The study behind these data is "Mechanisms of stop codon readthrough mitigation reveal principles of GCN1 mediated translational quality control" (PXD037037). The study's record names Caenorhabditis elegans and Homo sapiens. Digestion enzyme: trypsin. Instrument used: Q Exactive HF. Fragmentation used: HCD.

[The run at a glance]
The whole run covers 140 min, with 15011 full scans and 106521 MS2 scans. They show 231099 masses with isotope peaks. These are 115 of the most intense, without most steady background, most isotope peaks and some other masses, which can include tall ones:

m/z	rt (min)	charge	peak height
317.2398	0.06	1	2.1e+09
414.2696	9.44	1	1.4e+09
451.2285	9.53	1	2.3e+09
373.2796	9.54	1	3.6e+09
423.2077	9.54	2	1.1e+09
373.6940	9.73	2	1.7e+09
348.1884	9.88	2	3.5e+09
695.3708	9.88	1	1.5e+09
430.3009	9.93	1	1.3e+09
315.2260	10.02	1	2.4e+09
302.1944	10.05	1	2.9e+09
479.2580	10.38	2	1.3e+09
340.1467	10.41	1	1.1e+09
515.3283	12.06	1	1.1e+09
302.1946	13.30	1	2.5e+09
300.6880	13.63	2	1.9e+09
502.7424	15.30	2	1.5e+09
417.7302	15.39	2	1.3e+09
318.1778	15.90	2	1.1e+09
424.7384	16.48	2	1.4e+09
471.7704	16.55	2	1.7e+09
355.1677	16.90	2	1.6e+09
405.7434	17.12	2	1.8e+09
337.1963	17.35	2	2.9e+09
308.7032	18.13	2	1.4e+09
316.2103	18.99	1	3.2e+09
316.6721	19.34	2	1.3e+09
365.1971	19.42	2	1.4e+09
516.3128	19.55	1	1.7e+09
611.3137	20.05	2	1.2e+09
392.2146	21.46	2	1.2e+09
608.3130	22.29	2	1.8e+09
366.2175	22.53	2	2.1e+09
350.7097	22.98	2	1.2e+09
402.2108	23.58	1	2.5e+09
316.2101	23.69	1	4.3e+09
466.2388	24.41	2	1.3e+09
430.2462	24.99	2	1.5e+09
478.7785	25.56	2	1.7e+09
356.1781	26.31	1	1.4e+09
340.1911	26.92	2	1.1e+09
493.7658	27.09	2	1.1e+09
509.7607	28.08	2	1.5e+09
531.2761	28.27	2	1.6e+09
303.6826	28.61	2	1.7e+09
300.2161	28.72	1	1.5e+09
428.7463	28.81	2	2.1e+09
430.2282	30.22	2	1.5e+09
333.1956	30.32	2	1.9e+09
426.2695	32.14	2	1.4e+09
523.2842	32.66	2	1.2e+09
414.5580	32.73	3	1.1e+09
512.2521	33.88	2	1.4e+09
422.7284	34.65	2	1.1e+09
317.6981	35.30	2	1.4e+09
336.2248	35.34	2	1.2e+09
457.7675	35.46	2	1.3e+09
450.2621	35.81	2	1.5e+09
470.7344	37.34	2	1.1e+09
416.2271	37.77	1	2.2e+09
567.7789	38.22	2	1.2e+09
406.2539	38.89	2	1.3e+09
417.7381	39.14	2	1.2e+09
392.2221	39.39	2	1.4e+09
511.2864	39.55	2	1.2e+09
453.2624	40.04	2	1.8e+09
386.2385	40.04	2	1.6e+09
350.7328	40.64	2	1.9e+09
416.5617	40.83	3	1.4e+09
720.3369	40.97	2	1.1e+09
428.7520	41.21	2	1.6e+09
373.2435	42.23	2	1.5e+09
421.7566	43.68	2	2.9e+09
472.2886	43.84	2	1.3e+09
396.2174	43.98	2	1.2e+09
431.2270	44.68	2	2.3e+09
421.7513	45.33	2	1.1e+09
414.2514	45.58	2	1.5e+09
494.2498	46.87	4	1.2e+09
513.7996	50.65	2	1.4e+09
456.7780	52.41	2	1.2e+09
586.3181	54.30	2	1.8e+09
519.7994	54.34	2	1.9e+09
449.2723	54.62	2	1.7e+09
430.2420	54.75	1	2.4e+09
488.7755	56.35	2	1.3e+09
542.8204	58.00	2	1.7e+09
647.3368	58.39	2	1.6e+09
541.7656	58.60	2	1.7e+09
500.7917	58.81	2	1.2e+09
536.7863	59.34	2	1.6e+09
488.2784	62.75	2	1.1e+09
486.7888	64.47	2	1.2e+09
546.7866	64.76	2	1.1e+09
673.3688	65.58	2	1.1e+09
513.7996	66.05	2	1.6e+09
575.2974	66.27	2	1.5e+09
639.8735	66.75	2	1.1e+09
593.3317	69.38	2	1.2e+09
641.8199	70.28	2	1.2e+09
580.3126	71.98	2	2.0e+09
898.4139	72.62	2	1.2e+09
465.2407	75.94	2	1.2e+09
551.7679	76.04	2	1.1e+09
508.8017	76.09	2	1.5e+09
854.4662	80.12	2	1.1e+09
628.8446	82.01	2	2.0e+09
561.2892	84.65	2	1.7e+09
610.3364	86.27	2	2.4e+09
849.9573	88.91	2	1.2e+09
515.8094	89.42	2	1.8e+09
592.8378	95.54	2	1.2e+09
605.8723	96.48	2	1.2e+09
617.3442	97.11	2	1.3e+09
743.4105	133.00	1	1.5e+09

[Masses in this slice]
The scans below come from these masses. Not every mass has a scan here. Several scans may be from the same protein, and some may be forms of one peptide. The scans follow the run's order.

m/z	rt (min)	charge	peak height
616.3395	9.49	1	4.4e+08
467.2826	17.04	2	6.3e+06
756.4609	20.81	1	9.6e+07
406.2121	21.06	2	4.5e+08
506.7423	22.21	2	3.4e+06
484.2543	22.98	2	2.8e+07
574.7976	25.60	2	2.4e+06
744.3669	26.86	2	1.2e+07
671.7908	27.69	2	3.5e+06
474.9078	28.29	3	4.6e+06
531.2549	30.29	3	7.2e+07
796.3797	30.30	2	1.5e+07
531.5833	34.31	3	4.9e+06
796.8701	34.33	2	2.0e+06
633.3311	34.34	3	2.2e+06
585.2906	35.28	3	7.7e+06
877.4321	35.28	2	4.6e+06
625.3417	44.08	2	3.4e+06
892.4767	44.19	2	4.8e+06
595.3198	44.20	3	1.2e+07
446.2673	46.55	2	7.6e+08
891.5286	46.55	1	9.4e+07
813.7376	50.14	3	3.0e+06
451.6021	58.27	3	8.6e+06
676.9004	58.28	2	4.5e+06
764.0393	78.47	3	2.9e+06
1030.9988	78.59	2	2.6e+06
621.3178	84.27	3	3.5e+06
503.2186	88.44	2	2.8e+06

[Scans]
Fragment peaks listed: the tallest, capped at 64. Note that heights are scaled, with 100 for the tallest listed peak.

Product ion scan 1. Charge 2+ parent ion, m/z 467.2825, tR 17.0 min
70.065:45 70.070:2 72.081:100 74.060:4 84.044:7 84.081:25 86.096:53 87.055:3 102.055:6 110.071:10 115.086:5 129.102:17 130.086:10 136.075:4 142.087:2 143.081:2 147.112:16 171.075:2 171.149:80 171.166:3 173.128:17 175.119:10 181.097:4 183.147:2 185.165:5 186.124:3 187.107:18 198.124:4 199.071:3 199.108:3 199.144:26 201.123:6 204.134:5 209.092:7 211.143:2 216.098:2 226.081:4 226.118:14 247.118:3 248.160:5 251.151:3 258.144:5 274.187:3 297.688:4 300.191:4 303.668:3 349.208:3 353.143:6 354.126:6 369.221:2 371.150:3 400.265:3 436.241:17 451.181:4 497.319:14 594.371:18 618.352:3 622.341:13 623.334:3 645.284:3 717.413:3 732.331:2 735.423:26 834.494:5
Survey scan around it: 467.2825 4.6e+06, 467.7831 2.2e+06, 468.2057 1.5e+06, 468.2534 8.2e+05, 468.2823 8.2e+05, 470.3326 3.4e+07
Assigned peaks: 72.081 -> imm V, 74.060 -> imm T, 84.081 -> imm K-NH3, 86.096 -> imm L/I, 129.102 -> y1-H2O, 130.086 -> y1-NH3, 147.112 -> y1, 171.149 -> a2, 199.144 -> b2, 248.160 -> y2, 300.191 -> int(LK[Carboxymethyl]), 349.208 -> y3, 436.241 -> y4, 622.341 -> y5, 717.413 -> y6-H2O, 735.423 -> y6, 834.494 -> y7
Proposed sequence: VVLK[Carboxymethyl]STTK
Assignment confidence: moderate

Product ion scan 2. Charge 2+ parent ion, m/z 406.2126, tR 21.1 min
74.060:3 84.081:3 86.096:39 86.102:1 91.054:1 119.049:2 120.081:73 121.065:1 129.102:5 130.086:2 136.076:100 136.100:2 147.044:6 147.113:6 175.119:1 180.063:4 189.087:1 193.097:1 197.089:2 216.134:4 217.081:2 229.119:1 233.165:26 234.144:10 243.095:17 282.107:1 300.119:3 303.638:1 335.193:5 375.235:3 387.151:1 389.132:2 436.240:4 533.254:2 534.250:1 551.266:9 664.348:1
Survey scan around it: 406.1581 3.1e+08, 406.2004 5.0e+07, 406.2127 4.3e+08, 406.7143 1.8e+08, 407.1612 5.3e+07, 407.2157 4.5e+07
Assigned peaks: 74.060 -> imm T, 84.081 -> imm K-NH3, 86.096 -> imm L/I, 120.081 -> imm F, 129.102 -> y1-H2O, 130.086 -> y1-NH3, 147.113 -> y1, 189.087 -> int(TS), 216.134 -> y2-H2O, 217.081 -> int(DT), 229.119 -> int(ID), 233.165 -> a2, 234.144 -> y2, 335.193 -> y3, 436.240 -> y4, 533.254 -> y5-H2O, 551.266 -> y5, 664.348 -> y6
Proposed sequence: FIDTTSK
Assignment confidence: very strong

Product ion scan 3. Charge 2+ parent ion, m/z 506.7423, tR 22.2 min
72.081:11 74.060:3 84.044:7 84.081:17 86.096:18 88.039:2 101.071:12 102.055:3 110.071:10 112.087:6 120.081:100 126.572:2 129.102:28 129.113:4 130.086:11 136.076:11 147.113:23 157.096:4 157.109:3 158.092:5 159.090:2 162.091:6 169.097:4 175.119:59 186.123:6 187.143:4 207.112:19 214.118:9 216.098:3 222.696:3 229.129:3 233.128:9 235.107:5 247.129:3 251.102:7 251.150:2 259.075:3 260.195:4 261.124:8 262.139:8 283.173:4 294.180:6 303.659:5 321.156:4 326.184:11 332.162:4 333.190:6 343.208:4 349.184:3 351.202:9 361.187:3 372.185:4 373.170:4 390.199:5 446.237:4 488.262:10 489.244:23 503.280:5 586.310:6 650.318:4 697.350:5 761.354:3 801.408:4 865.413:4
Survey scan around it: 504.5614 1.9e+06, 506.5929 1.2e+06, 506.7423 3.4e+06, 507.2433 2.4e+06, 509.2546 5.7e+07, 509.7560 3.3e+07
Assigned peaks: 84.044 -> imm Q-NH3, 84.081 -> imm K-NH3, 86.096 -> imm L/I, 88.039 -> imm D, 101.071 -> imm Q, 120.081 -> imm F, 129.102 -> y1-H2O, 130.086 -> y1-NH3, 147.113 -> y1, 207.112 -> a2, 235.107 -> b2, 262.139 -> y2, 372.185 -> y3-H2O, 373.170 -> y3-NH3, 390.199 -> y3, 503.280 -> y4, 650.318 -> y5, 761.354 -> y6-NH3, 801.408 -> y7-CH4SO, 865.413 -> y7
Proposed sequence: FSQM[Oxidation]LQDK
Assignment confidence: very strong

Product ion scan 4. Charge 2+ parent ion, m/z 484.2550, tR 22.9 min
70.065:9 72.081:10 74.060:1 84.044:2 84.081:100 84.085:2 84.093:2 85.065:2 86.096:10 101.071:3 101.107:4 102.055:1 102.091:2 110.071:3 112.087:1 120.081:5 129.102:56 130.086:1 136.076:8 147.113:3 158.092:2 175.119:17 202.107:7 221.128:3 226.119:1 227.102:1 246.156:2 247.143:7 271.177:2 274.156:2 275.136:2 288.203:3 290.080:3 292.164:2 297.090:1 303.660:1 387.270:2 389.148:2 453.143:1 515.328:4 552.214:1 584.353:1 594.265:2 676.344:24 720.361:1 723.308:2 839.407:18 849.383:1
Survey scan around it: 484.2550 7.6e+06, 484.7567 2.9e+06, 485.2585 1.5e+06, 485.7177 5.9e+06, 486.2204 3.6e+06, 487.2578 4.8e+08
Assigned peaks: 72.081 -> imm V, 84.081 -> imm K-NH3, 86.096 -> imm L/I, 101.107 -> a1, 112.087 -> imm R-NH3, 136.076 -> imm Y, 158.092 -> y1-NH3, 175.119 -> y1, 271.177 -> y2-NH3, 274.156 -> b2-H2O, 275.136 -> b2-NH3, 288.203 -> y2, 292.164 -> b2, 387.270 -> y3, 389.148 -> int(C[Carbamidomethyl]Q[Deamidated]V), 453.143 -> int(YC[Carbamidomethyl]Q[Deamidated]), 552.214 -> int(YC[Carbamidomethyl]Q[Deamidated]V), 676.344 -> y5, 839.407 -> y6
Proposed sequence: KYC[Carbamidomethyl]Q[Deamidated]VIR
Assignment confidence: very strong

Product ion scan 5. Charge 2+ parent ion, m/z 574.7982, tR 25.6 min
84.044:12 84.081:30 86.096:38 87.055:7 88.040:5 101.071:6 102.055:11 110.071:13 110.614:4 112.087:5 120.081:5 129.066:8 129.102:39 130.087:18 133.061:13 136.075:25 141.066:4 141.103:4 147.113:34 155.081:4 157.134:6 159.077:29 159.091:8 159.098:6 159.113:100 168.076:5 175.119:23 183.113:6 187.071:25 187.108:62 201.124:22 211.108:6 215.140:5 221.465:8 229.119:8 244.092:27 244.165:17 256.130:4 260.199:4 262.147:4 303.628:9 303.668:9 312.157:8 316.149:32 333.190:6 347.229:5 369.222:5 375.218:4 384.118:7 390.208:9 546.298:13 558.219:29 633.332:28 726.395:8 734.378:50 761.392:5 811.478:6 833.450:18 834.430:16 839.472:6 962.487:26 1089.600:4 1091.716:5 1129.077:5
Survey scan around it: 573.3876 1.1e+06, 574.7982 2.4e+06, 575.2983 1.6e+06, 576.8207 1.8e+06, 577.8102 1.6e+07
Assigned peaks: 84.044 -> imm E-H2O, 101.071 -> imm Q, 102.055 -> imm E, 112.087 -> imm R-NH3, 159.113 -> a2, 175.119 -> y1, 187.108 -> b2, 262.147 -> y2, 316.149 -> b3, 390.208 -> y3, 546.298 -> y5, 633.332 -> y6, 734.378 -> y7, 833.450 -> y8, 962.487 -> y9
Proposed sequence: SVEVTSGVQSR
Assignment confidence: very strong

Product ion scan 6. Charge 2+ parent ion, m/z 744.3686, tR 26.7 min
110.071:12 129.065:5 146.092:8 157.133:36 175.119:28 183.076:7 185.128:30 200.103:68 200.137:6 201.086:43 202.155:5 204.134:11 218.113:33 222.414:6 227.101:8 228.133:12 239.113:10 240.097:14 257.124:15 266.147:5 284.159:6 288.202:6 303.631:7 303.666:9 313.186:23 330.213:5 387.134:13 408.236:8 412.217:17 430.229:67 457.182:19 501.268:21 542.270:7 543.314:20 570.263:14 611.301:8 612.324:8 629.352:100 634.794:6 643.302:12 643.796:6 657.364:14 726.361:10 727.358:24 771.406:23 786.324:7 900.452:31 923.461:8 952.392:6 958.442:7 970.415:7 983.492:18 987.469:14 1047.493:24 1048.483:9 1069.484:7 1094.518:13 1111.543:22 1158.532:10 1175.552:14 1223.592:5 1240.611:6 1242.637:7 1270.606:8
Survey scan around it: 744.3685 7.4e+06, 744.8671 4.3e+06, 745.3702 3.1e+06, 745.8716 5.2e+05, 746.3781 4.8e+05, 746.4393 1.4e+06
Assigned peaks: 157.133 -> a2, 185.128 -> b2, 200.103 -> y2-H2O, 201.086 -> y2-NH3, 218.113 -> y2, 266.147 -> int(PSV-H2O), 284.159 -> int(PSV), 313.186 -> b3, 412.217 -> int(PSVQ), 501.268 -> y5, 570.263 -> b5-H2O, 643.302 -> y11-H2O^2, 643.796 -> y11-NH3^2, 657.364 -> y6, 771.406 -> y7, 900.452 -> y8, 983.492 -> y9-CH4SO, 987.469 -> b8, 1047.493 -> y9, 1111.543 -> y10-CH4SO, 1158.532 -> y10-NH3, 1175.552 -> y10, 1270.606 -> b11
Proposed sequence: LAQQM[Oxidation]ENRPSVQA
Assignment confidence: very strong

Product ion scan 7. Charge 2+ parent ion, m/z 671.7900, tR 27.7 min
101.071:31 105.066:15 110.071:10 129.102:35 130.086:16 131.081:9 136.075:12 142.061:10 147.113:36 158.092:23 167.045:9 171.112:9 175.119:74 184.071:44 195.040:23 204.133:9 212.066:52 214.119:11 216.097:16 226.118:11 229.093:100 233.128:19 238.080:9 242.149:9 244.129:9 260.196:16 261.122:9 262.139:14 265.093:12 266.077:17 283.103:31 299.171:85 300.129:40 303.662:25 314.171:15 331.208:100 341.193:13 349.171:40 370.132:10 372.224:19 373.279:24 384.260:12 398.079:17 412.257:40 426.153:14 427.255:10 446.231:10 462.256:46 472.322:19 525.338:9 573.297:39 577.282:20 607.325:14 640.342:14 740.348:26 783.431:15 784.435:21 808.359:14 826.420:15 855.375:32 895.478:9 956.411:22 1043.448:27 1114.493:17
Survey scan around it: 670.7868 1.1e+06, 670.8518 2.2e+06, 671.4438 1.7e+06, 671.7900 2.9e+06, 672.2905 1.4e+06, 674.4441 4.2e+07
Assigned peaks: 129.102 -> y1-H2O, 130.086 -> y1-NH3, 136.075 -> imm Y, 147.113 -> y1, 212.066 -> b2-NH3, 229.093 -> b2, 244.129 -> y2-H2O, 262.139 -> y2, 283.103 -> b3-NH3, 300.129 -> b3, 349.171 -> y3, 370.132 -> b4-NH3, 462.256 -> y4, 577.282 -> y5, 740.348 -> y6, 855.375 -> y7, 956.411 -> y8, 1043.448 -> y9, 1114.493 -> y10
Proposed sequence: NNASTDYDLSDK
Assignment confidence: very strong

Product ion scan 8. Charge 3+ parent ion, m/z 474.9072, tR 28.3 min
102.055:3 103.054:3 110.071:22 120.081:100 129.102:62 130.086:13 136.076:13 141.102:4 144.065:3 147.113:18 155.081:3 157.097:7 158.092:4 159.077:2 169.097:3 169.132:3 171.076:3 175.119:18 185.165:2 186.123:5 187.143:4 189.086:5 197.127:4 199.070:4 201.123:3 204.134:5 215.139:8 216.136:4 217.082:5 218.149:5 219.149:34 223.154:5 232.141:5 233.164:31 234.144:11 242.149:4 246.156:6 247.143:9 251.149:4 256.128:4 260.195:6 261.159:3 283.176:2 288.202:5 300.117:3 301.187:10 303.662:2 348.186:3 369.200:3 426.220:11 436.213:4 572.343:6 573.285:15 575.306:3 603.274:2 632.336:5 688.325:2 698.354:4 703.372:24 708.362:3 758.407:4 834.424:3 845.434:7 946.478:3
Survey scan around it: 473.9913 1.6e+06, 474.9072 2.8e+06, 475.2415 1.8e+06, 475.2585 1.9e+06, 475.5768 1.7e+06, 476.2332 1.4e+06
Relative to scan 2, this peptide measures about 611.29 Da heavier. Moved by the same mass: scan 2's y1 to 758.407 (y6 here), y2 to 845.434 (y7 here), y3 to 946.478 (y8 here).
Assigned peaks: 110.071 -> imm H, 120.081 -> imm F, 158.092 -> y1-NH3, 175.119 -> y1, 232.141 -> y2, 233.164 -> a2, 261.159 -> b2, 348.186 -> a3, 369.200 -> y3, 426.220 -> y4, 573.285 -> y5, 758.407 -> y6, 845.434 -> y7, 946.478 -> y8
Proposed sequence: FIDTTSK[Carbamidomethyl]FGHGR
Assignment confidence: strong

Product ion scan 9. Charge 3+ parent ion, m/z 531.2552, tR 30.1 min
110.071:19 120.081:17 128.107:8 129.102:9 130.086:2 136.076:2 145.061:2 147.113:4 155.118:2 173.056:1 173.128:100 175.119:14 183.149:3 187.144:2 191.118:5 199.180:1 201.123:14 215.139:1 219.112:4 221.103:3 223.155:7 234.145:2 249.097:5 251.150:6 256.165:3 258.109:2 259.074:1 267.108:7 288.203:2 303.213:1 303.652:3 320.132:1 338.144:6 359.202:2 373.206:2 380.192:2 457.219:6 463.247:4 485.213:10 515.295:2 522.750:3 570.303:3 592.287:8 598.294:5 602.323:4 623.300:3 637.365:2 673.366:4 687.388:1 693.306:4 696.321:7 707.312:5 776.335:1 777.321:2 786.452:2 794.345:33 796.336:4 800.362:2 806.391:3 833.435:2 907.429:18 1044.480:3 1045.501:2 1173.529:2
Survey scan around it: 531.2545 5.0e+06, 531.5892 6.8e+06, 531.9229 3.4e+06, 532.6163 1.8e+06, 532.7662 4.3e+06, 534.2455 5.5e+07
Assigned peaks: 110.071 -> imm H, 120.081 -> imm F, 173.128 -> a2, 175.119 -> y1, 191.118 -> int(FA-CO), 201.123 -> b2, 219.112 -> int(FA), 223.155 -> int(HI-CO), 249.097 -> int(EH-H2O), 251.150 -> int(HI), 267.108 -> int(EH), 303.213 -> y2, 320.132 -> int(AEH-H2O), 338.144 -> int(AEH), 380.192 -> int(EHI), 463.247 -> y3, 485.213 -> int(FAEH), 522.750 -> y8^2, 592.287 -> y4, 696.321 -> y11^2, 707.312 -> y5, 776.335 -> y6-H2O, 777.321 -> y6-NH3, 794.345 -> y6, 907.429 -> y7, 1044.480 -> y8, 1173.529 -> y9
Proposed sequence: TVFAEHISDEC[Carbamidomethyl]KR
Assignment confidence: very strong

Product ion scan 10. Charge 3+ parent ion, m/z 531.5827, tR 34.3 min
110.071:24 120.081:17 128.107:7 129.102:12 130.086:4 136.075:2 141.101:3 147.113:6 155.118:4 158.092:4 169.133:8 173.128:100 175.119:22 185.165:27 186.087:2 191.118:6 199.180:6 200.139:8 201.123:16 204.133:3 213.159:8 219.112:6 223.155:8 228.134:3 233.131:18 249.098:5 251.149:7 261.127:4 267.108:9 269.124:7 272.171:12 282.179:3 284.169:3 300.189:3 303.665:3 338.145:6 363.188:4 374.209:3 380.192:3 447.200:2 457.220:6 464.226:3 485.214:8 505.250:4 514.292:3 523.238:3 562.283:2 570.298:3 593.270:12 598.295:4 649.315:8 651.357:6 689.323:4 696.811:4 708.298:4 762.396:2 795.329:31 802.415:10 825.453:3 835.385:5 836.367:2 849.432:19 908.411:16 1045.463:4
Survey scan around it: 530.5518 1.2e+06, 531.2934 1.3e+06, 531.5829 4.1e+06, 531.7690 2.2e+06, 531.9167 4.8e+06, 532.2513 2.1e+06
Assigned peaks: 110.071 -> imm H, 120.081 -> imm F, 158.092 -> y1-H2O, 173.128 -> a2, 191.118 -> int(FA-CO), 201.123 -> b2, 219.112 -> int(FA), 223.155 -> int(HI-CO), 249.098 -> int(EH-H2O), 251.149 -> int(HI), 267.108 -> int(EH), 338.145 -> int(AEH), 380.192 -> int(EHI), 447.200 -> y3-NH3, 464.226 -> y3, 485.214 -> int(FAEH), 523.238 -> y8^2, 593.270 -> y4, 696.811 -> y11^2, 708.298 -> y5, 795.329 -> y6, 908.411 -> y7, 1045.463 -> y8
Proposed sequence: TVFAEHISDEC[Carbamidomethyl]KR[Deamidated]
Assignment confidence: very weak

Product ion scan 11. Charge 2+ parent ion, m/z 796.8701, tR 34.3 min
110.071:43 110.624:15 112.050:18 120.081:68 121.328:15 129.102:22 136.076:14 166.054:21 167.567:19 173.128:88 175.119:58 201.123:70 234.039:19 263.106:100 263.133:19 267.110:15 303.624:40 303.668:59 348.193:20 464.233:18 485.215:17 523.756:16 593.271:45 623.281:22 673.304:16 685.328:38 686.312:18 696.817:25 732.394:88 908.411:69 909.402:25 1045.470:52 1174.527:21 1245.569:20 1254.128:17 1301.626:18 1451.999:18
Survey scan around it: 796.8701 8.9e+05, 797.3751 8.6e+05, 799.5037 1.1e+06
Assigned peaks: no ion series assigned
Proposed sequence: no reliable match

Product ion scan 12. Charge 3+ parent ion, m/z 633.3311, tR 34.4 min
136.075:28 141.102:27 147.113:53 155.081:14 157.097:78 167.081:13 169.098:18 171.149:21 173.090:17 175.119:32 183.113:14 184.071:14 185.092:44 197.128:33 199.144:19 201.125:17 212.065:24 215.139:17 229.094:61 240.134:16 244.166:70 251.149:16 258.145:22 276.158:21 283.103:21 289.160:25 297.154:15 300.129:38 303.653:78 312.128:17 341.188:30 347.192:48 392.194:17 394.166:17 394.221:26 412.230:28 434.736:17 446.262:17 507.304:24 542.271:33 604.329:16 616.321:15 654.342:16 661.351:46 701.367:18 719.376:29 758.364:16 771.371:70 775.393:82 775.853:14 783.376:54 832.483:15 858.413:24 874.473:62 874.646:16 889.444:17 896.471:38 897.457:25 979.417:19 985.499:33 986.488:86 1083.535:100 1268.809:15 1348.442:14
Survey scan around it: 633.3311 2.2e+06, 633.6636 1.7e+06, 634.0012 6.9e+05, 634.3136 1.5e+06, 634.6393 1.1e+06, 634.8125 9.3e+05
Assigned peaks: 147.113 -> y1, 229.094 -> int(NGG), 240.134 -> b2-NH3, 258.145 -> y2-H2O, 276.158 -> y2, 347.192 -> y3, 392.194 -> b6^2, 394.221 -> b3, 446.262 -> y4, 507.304 -> b4, 604.329 -> y6, 654.342 -> b5, 661.351 -> y7, 758.364 -> y8-NH3, 775.393 -> y8, 783.376 -> b6, 874.473 -> y9, 896.471 -> b7, 985.499 -> y10-NH3
Proposed sequence: K[Carbamidomethyl]AHLM[Oxidation]EIQVNGGTVAEK
Assignment confidence: weak
Runners-up: [Carbamidomethyl]-KAHLM[Oxidation]EIQVNGGTVAEK [very weak]
Localization is not certain.

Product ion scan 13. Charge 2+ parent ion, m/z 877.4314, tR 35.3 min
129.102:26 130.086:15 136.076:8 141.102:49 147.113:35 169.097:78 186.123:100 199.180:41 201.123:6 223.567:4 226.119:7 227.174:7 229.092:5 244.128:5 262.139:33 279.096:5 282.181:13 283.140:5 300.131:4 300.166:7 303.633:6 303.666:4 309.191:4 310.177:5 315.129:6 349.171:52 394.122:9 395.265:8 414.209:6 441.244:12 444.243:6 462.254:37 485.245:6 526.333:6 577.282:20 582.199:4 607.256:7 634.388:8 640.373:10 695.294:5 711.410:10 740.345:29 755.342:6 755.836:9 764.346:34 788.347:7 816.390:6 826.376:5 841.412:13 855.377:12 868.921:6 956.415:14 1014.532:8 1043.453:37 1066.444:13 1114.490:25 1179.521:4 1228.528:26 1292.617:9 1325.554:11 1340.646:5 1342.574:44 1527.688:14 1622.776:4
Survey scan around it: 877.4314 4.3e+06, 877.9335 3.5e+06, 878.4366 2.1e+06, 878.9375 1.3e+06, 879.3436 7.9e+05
Compared with scan 7, this peptide measures about 411.28 Da heavier. The peaks in common include scan 7's y3, y4, y5, y6, y7, y8, y9 and y10. Moved by the same mass: scan 7's b2 to 640.373 (b5 here), b3 to 711.410 (b6 here).
Assigned peaks: 129.102 -> y1-H2O, 130.086 -> y1-NH3, 136.076 -> imm Y, 147.113 -> y1, 199.180 -> a2, 201.123 -> int(LS), 227.174 -> b2, 229.092 -> int(NN), 244.128 -> y2-H2O, 262.139 -> y2, 279.096 -> int(DY), 300.131 -> int(NNA), 300.166 -> int(K[Carbamidomethyl]N), 349.171 -> y3, 394.122 -> int(DYD), 395.265 -> b3-NH3, 414.209 -> int(K[Carbamidomethyl]NN), 441.244 -> b8-H2O^2, 444.243 -> y4-H2O, 462.254 -> y4, 485.245 -> int(K[Carbamidomethyl]NNA), 526.333 -> b4, 577.282 -> y5, 640.373 -> b5, 711.410 -> b6, 740.345 -> y6, 755.342 -> y13-H2O^2, 755.836 -> y13-NH3^2, 764.346 -> y13^2, 855.377 -> y7, 868.921 -> prec-NH3^2, 956.415 -> y8, 1014.532 -> b9, 1043.453 -> y9, 1114.490 -> y10, 1228.528 -> y11, 1292.617 -> b11, 1325.554 -> y12-NH3, 1342.574 -> y12, 1527.688 -> y13, 1622.776 -> y14-H2O
Proposed sequence: LIK[Carbamidomethyl]NNASTDYDLSDK
Assignment confidence: strong

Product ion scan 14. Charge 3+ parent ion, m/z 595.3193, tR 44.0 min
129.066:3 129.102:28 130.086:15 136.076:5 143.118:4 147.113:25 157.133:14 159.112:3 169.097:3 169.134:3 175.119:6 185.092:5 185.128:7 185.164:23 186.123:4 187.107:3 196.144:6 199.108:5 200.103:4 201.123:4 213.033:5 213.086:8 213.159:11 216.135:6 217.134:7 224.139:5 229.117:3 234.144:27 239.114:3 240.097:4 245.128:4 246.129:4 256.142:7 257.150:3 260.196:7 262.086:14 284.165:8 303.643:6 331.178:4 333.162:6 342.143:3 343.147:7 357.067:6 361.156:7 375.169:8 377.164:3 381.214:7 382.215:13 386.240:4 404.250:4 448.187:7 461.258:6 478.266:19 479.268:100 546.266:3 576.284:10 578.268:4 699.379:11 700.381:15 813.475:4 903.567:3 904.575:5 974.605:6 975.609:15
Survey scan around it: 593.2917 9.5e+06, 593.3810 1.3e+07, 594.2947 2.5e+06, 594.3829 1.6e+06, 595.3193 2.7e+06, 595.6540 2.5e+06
Assigned peaks: 129.102 -> y1-H2O, 130.086 -> y1-NH3, 147.113 -> y1, 157.133 -> a2, 185.128 -> b2, 260.196 -> y2, 813.475 -> y8
Proposed sequence: LAQQMENRPSVQAALK
Assignment confidence: strong

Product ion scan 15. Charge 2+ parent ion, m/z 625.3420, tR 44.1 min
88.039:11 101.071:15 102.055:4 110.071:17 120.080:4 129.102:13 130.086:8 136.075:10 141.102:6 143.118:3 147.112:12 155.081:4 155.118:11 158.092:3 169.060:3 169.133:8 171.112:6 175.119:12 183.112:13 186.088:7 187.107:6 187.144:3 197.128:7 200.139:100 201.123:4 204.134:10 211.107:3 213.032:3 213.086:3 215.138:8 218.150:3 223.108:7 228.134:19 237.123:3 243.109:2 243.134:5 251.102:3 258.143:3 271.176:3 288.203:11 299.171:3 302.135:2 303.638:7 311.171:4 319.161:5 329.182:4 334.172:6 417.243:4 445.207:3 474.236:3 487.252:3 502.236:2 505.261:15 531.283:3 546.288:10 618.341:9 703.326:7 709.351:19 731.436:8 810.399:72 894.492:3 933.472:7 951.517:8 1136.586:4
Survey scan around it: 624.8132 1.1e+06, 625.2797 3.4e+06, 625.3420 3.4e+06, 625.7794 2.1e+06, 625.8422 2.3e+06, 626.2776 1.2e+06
Assigned peaks: 88.039 -> imm D, 101.071 -> imm Q, 129.102 -> y1-H2O, 130.086 -> y1-NH3, 136.075 -> imm Y, 143.118 -> a2, 147.112 -> y1, 171.112 -> b2, 187.107 -> y2-NH3, 204.134 -> y2, 243.109 -> int(GQG), 271.176 -> a3, 299.171 -> b3, 302.135 -> y3-NH3, 319.161 -> y3, 487.252 -> y4-H2O, 502.236 -> b5-NH3, 505.261 -> y4, 531.283 -> y9-H2O^2, 618.341 -> y5, 731.436 -> y6, 894.492 -> y7, 951.517 -> y8, 1136.586 -> y10
Proposed sequence: IGQGYLIK[Carboxymethyl]DGK
Assignment confidence: moderate

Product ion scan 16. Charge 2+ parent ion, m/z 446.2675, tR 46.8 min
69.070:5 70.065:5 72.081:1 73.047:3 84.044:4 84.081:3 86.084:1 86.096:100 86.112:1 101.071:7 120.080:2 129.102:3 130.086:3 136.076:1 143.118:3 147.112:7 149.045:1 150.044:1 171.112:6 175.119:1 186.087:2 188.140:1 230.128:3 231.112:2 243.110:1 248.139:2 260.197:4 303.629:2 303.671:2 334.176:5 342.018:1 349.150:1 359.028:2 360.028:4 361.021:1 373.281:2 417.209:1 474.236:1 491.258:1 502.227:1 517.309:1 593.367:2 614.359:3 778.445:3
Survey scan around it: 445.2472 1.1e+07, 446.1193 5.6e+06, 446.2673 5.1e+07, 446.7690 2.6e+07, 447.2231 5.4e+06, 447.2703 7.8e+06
Assigned peaks: 84.044 -> imm Q-NH3, 84.081 -> imm K-NH3, 86.096 -> imm L/I, 101.071 -> imm Q, 129.102 -> y1-H2O, 130.086 -> y1-NH3, 136.076 -> imm Y, 143.118 -> a2, 147.112 -> y1, 171.112 -> b2, 186.087 -> int(GQ), 243.110 -> int(GQG), 260.197 -> y2, 334.176 -> int(GYL), 349.150 -> int(QGY), 373.281 -> y3, 502.227 -> b5-NH3, 593.367 -> y5, 778.445 -> y7
Proposed sequence: IGQGYLIK
Assignment confidence: very strong

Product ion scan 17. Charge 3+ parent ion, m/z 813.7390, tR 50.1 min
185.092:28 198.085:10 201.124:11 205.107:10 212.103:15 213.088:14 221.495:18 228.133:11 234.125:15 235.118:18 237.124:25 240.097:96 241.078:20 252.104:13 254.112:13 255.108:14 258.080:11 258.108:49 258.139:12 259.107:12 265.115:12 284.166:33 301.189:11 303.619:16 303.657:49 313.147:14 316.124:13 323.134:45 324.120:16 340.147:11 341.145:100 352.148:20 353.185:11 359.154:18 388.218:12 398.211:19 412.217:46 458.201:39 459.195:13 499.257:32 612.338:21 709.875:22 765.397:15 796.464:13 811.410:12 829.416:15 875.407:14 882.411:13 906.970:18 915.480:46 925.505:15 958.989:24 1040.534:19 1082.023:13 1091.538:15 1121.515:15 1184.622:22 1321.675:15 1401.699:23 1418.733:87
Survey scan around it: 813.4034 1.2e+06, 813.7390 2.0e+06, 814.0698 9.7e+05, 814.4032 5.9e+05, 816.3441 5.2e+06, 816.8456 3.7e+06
Assigned peaks: 185.092 -> int(SP), 228.133 -> int(VQ), 235.118 -> int(PH), 237.124 -> int(TY-CO), 240.097 -> b2-H2O, 241.078 -> b2-NH3, 258.108 -> b2, 265.115 -> int(TY), 341.145 -> b3-H2O, 352.148 -> int(TYS), 359.154 -> b3, 398.211 -> y3, 412.217 -> int(PSVQ), 499.257 -> y4, 612.338 -> y5, 709.875 -> y13^2, 765.397 -> y14-NH3^2, 796.464 -> y7, 906.970 -> y17-NH3^2, 915.480 -> y17^2, 925.505 -> y8, 958.989 -> y18^2, 1040.534 -> y19^2, 1184.622 -> y11, 1321.675 -> y12, 1401.699 -> y13-NH3, 1418.733 -> y13
Proposed sequence: EQTYSPSVQPHSTAELALTNHK at M+1
Assignment confidence: very strong

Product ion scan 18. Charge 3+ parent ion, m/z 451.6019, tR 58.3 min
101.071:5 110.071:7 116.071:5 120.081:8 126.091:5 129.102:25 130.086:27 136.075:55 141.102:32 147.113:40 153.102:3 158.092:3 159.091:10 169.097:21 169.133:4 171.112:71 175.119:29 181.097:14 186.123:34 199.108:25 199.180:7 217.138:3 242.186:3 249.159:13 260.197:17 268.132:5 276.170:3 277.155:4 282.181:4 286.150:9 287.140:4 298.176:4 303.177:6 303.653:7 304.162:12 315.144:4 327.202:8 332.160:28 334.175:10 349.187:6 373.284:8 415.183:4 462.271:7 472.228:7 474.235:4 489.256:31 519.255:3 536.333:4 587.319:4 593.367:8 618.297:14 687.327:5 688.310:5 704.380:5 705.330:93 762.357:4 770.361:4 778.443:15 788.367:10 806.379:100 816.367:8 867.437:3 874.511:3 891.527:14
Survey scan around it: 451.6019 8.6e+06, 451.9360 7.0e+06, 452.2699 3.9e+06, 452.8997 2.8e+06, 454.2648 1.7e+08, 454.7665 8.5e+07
Against scan 16, the neutral mass is about 461.26 Da heavier. Recurring here: that scan's y1, y2, y3, y5 and y7.
Assigned peaks: 101.071 -> imm Q, 129.102 -> y1-H2O, 130.086 -> y1-NH3, 136.075 -> imm Y, 147.113 -> y1, 171.112 -> b1, 242.186 -> y2-H2O, 260.197 -> y2, 334.175 -> b2, 373.284 -> y3, 462.271 -> b3, 593.367 -> y5, 778.443 -> y7, 874.511 -> y8-NH3, 891.527 -> y8
Proposed sequence: [Carbamidomethyl]-IYKIGQGYLIK
Assignment confidence: weak
Runners-up: IYK[Carbamidomethyl]IGQGYLIK [very weak]
Localization is not certain.

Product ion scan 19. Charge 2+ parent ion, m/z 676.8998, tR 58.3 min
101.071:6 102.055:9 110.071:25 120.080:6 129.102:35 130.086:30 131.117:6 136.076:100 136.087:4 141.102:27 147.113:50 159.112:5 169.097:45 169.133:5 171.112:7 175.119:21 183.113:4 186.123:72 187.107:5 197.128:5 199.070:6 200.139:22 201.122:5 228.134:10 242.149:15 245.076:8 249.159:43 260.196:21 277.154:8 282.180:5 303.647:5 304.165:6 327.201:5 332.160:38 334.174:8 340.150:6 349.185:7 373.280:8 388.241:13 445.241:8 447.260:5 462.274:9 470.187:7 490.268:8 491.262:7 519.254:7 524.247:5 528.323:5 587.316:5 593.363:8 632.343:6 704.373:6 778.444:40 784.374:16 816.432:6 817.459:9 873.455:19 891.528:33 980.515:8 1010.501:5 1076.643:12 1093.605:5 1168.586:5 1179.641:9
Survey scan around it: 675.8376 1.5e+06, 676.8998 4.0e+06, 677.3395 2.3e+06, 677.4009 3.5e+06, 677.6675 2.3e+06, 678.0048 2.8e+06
Relative to scan 16, the neutral mass is about 461.26 Da heavier. The peaks in common include that scan's y1, y2, y3, y5 and y7.
Assigned peaks: 101.071 -> imm Q, 129.102 -> y1-H2O, 130.086 -> y1-NH3, 136.076 -> imm Y, 147.113 -> y1, 171.112 -> int(IG), 249.159 -> a2, 260.196 -> y2, 277.154 -> b2, 334.174 -> int(GYL), 349.185 -> int(YK[Carbamidomethyl]), 373.280 -> y3, 445.241 -> b3-NH3, 447.260 -> int(GYLI), 462.274 -> b3, 593.363 -> y5, 778.444 -> y7, 817.459 -> b7, 891.528 -> y8, 980.515 -> b8, 1076.643 -> y9, 1093.605 -> b9
Proposed sequence: IYK[Carbamidomethyl]IGQGYLIK
Assignment confidence: moderate

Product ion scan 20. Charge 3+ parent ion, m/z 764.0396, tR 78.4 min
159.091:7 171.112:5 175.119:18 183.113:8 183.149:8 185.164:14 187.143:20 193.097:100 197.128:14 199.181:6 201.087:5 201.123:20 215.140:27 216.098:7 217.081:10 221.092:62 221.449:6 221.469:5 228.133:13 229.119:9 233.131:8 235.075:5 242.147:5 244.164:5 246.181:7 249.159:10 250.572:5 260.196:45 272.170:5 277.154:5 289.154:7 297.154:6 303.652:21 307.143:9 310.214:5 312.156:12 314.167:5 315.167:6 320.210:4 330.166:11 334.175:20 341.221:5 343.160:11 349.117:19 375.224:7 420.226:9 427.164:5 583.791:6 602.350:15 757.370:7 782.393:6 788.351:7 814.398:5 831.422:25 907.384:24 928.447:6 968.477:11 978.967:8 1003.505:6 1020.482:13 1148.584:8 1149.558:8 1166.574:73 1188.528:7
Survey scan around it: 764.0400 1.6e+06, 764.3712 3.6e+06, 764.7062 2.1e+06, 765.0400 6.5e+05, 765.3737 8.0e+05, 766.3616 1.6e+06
Assigned peaks: 187.143 -> int(LT-CO), 193.097 -> a2, 197.128 -> int(LT-H2O), 201.123 -> int(DL-CO), 215.140 -> int(LT), 217.081 -> int(TD), 221.092 -> b2, 228.133 -> int(LN), 229.119 -> int(DL), 235.075 -> int(SM[Oxidation]), 249.159 -> int(YL-CO), 260.196 -> y2, 277.154 -> int(YL), 297.154 -> int(LNS-H2O), 312.156 -> int(LTD-H2O), 315.167 -> int(LNS), 330.166 -> int(LTD), 334.175 -> b3, 343.160 -> int(DLN), 349.117 -> int(NSM[Oxidation]), 375.224 -> y3, 583.791 -> y11^2, 602.350 -> y5, 757.370 -> y14^2, 782.393 -> y15-CH4SO^2, 814.398 -> y15^2, 831.422 -> y8, 928.447 -> y17^2, 968.477 -> y9, 978.967 -> y18^2, 1148.584 -> y11-H2O, 1149.558 -> y11-NH3, 1166.574 -> y11
Proposed sequence: GYLTDLNSM[Oxidation]IPTHGGDINDIK
Assignment confidence: very strong

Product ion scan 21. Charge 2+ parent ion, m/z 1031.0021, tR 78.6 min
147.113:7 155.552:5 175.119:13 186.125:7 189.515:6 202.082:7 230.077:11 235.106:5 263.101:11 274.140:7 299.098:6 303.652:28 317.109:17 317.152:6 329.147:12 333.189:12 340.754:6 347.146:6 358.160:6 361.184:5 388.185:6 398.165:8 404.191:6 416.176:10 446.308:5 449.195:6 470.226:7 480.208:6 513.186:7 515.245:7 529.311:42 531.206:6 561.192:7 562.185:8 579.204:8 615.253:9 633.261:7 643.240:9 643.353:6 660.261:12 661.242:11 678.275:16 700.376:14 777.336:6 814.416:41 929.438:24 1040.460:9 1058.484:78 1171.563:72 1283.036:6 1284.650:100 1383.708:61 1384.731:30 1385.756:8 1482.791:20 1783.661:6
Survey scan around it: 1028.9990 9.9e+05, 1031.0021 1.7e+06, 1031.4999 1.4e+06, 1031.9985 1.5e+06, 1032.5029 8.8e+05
Assigned peaks: 175.119 -> y1, 202.082 -> int(N[Deamidated]N-CO), 230.077 -> int(N[Deamidated]N), 235.106 -> a2, 263.101 -> b2, 299.098 -> int(SN[Deamidated]N-H2O), 317.109 -> int(SN[Deamidated]N), 329.147 -> int(N[Deamidated]NV), 333.189 -> y3, 358.160 -> int(IED), 416.176 -> int(SN[Deamidated]NV), 529.311 -> y5, 561.192 -> b5-H2O, 562.185 -> b5-NH3, 579.204 -> b5, 643.353 -> y6, 660.261 -> b6-H2O, 661.242 -> b6-NH3, 678.275 -> b6, 700.376 -> y7, 777.336 -> b7, 814.416 -> y8, 929.438 -> y9, 1040.460 -> y10-H2O, 1058.484 -> y10, 1171.563 -> y11, 1284.650 -> y12, 1383.708 -> y13, 1482.791 -> y14
Proposed sequence: FDSN[Deamidated]NVVLIEDNGNPVGTR
Assignment confidence: moderate
Runners-up: FDSNN[Deamidated]VVLIEDNGNPVGTR [very weak]
Localization is not certain.

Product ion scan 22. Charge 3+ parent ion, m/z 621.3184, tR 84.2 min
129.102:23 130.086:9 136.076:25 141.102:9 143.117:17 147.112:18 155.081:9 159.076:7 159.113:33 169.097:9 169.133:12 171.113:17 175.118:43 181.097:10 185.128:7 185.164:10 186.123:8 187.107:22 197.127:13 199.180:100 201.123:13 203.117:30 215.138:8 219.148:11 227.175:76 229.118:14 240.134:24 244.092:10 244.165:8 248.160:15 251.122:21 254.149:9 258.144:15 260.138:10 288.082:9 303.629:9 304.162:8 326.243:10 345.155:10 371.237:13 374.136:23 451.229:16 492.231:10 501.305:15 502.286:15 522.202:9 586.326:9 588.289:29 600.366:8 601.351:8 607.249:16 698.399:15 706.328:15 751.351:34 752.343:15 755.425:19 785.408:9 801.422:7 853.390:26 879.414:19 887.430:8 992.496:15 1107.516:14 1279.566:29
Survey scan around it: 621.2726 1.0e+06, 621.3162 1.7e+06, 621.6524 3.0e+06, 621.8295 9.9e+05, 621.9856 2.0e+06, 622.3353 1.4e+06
Assigned peaks: 136.076 -> imm Y, 175.118 -> y1, 199.180 -> a2, 227.175 -> b2, 240.134 -> int(VAS-H2O), 258.144 -> int(VAS), 288.082 -> int(GDD), 304.162 -> y2, 326.243 -> b3, 451.229 -> y3, 588.289 -> y4, 751.351 -> y5, 755.425 -> b8, 879.414 -> y6, 992.496 -> y7, 1107.516 -> y8, 1279.566 -> y10
Proposed sequence: LLVASVGDDLQYHFER
Assignment confidence: very strong

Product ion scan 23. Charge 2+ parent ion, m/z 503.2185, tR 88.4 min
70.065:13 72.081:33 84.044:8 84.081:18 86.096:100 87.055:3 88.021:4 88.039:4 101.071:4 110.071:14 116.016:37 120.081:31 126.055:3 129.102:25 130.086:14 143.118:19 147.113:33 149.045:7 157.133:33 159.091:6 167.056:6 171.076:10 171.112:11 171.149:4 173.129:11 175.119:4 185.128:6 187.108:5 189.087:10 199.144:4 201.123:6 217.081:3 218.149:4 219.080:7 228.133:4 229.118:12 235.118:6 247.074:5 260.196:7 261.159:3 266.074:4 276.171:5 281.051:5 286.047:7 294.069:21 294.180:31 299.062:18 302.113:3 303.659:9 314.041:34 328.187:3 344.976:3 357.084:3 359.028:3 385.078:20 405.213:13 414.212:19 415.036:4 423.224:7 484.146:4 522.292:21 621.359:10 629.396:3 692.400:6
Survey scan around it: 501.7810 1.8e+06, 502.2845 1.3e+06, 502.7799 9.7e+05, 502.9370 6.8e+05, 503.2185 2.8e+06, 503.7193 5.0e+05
Assigned peaks: no ion series assigned
Proposed sequence: none found

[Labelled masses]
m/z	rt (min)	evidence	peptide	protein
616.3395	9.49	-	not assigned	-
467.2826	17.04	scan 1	VVLK[Carboxymethyl]STTK (uncertain)	CHTOP, if the peptide is right
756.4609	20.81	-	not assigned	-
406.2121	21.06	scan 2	FIDTTSK	RPL3 (or a close relative)
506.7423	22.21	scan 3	FSQM[Oxidation]LQDK	CCDC86
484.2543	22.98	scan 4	KYC[Carbamidomethyl]Q[Deamidated]VIR	RPL3
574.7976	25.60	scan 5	SVEVTSGVQSR	BLZF1
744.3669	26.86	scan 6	LAQQM[Oxidation]ENRPSVQA	CHTOP
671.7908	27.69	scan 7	NNASTDYDLSDK	RPL3
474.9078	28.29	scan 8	FIDTTSK[Carbamidomethyl]FGHGR	RPL3 (or a close relative)
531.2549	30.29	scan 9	TVFAEHISDEC[Carbamidomethyl]KR	RPL3
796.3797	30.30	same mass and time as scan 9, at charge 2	TVFAEHISDEC[Carbamidomethyl]KR	RPL3
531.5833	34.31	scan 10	TVFAEHISDEC[Carbamidomethyl]KR[Deamidated] (only a guess)	RPL3, if the peptide is right
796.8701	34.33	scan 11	not assigned	-
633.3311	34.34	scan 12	K[Carbamidomethyl]AHLM[Oxidation]EIQVNGGTVAEK (uncertain)	RPL3, if the peptide is right
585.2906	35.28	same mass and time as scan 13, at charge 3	LIK[Carbamidomethyl]NNASTDYDLSDK	RPL3
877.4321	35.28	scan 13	LIK[Carbamidomethyl]NNASTDYDLSDK	RPL3
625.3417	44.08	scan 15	IGQGYLIK[Carboxymethyl]DGK (uncertain)	RPL3, if the peptide is right
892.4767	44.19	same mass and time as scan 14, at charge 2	LAQQMENRPSVQAALK	CHTOP
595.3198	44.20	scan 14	LAQQMENRPSVQAALK	CHTOP
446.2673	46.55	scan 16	IGQGYLIK	RPL3
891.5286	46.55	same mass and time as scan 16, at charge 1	IGQGYLIK	RPL3
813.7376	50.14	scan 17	EQTYSPSVQPHSTAELALTNHK at M+1	BLZF1
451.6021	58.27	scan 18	[Carbamidomethyl]-IYKIGQGYLIK (site uncertain)	RPL3
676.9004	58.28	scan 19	IYK[Carbamidomethyl]IGQGYLIK (uncertain)	RPL3, if the peptide is right
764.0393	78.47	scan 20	GYLTDLNSM[Oxidation]IPTHGGDINDIK	PRPF6
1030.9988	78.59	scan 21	FDSN[Deamidated]NVVLIEDNGNPVGTR (site uncertain)	MRPL14
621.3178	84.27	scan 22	LLVASVGDDLQYHFER	BLZF1
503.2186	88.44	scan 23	not assigned	-

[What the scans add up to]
- Scans 2, 4, 7, 8, 9, 13, 16 and 18: 8 peptides of Large ribosomal subunit protein uL3 (RPL3, P39023, Homo sapiens). These scans cover residues 104-116, 155-161, 284-294, 298-312 and 367-378 of its 403 residues. 2 of the peptides could also come from a close relative. Scans 10, 12, 15 and 19 may belong here too.
- Scans 5, 17 and 22: 3 peptides of Golgin-45 (BLZF1, Q9H2G9, Homo sapiens). These scans cover residues 32-42, 164-179 and 280-301 of its 400 residues.
- Scans 6 and 14: 2 peptides of Chromatin target of PRMT1 protein (CHTOP, Q9Y3Y2, Homo sapiens). These scans cover residues 55-70 of its 248 residues. Scan 1 may belong here too.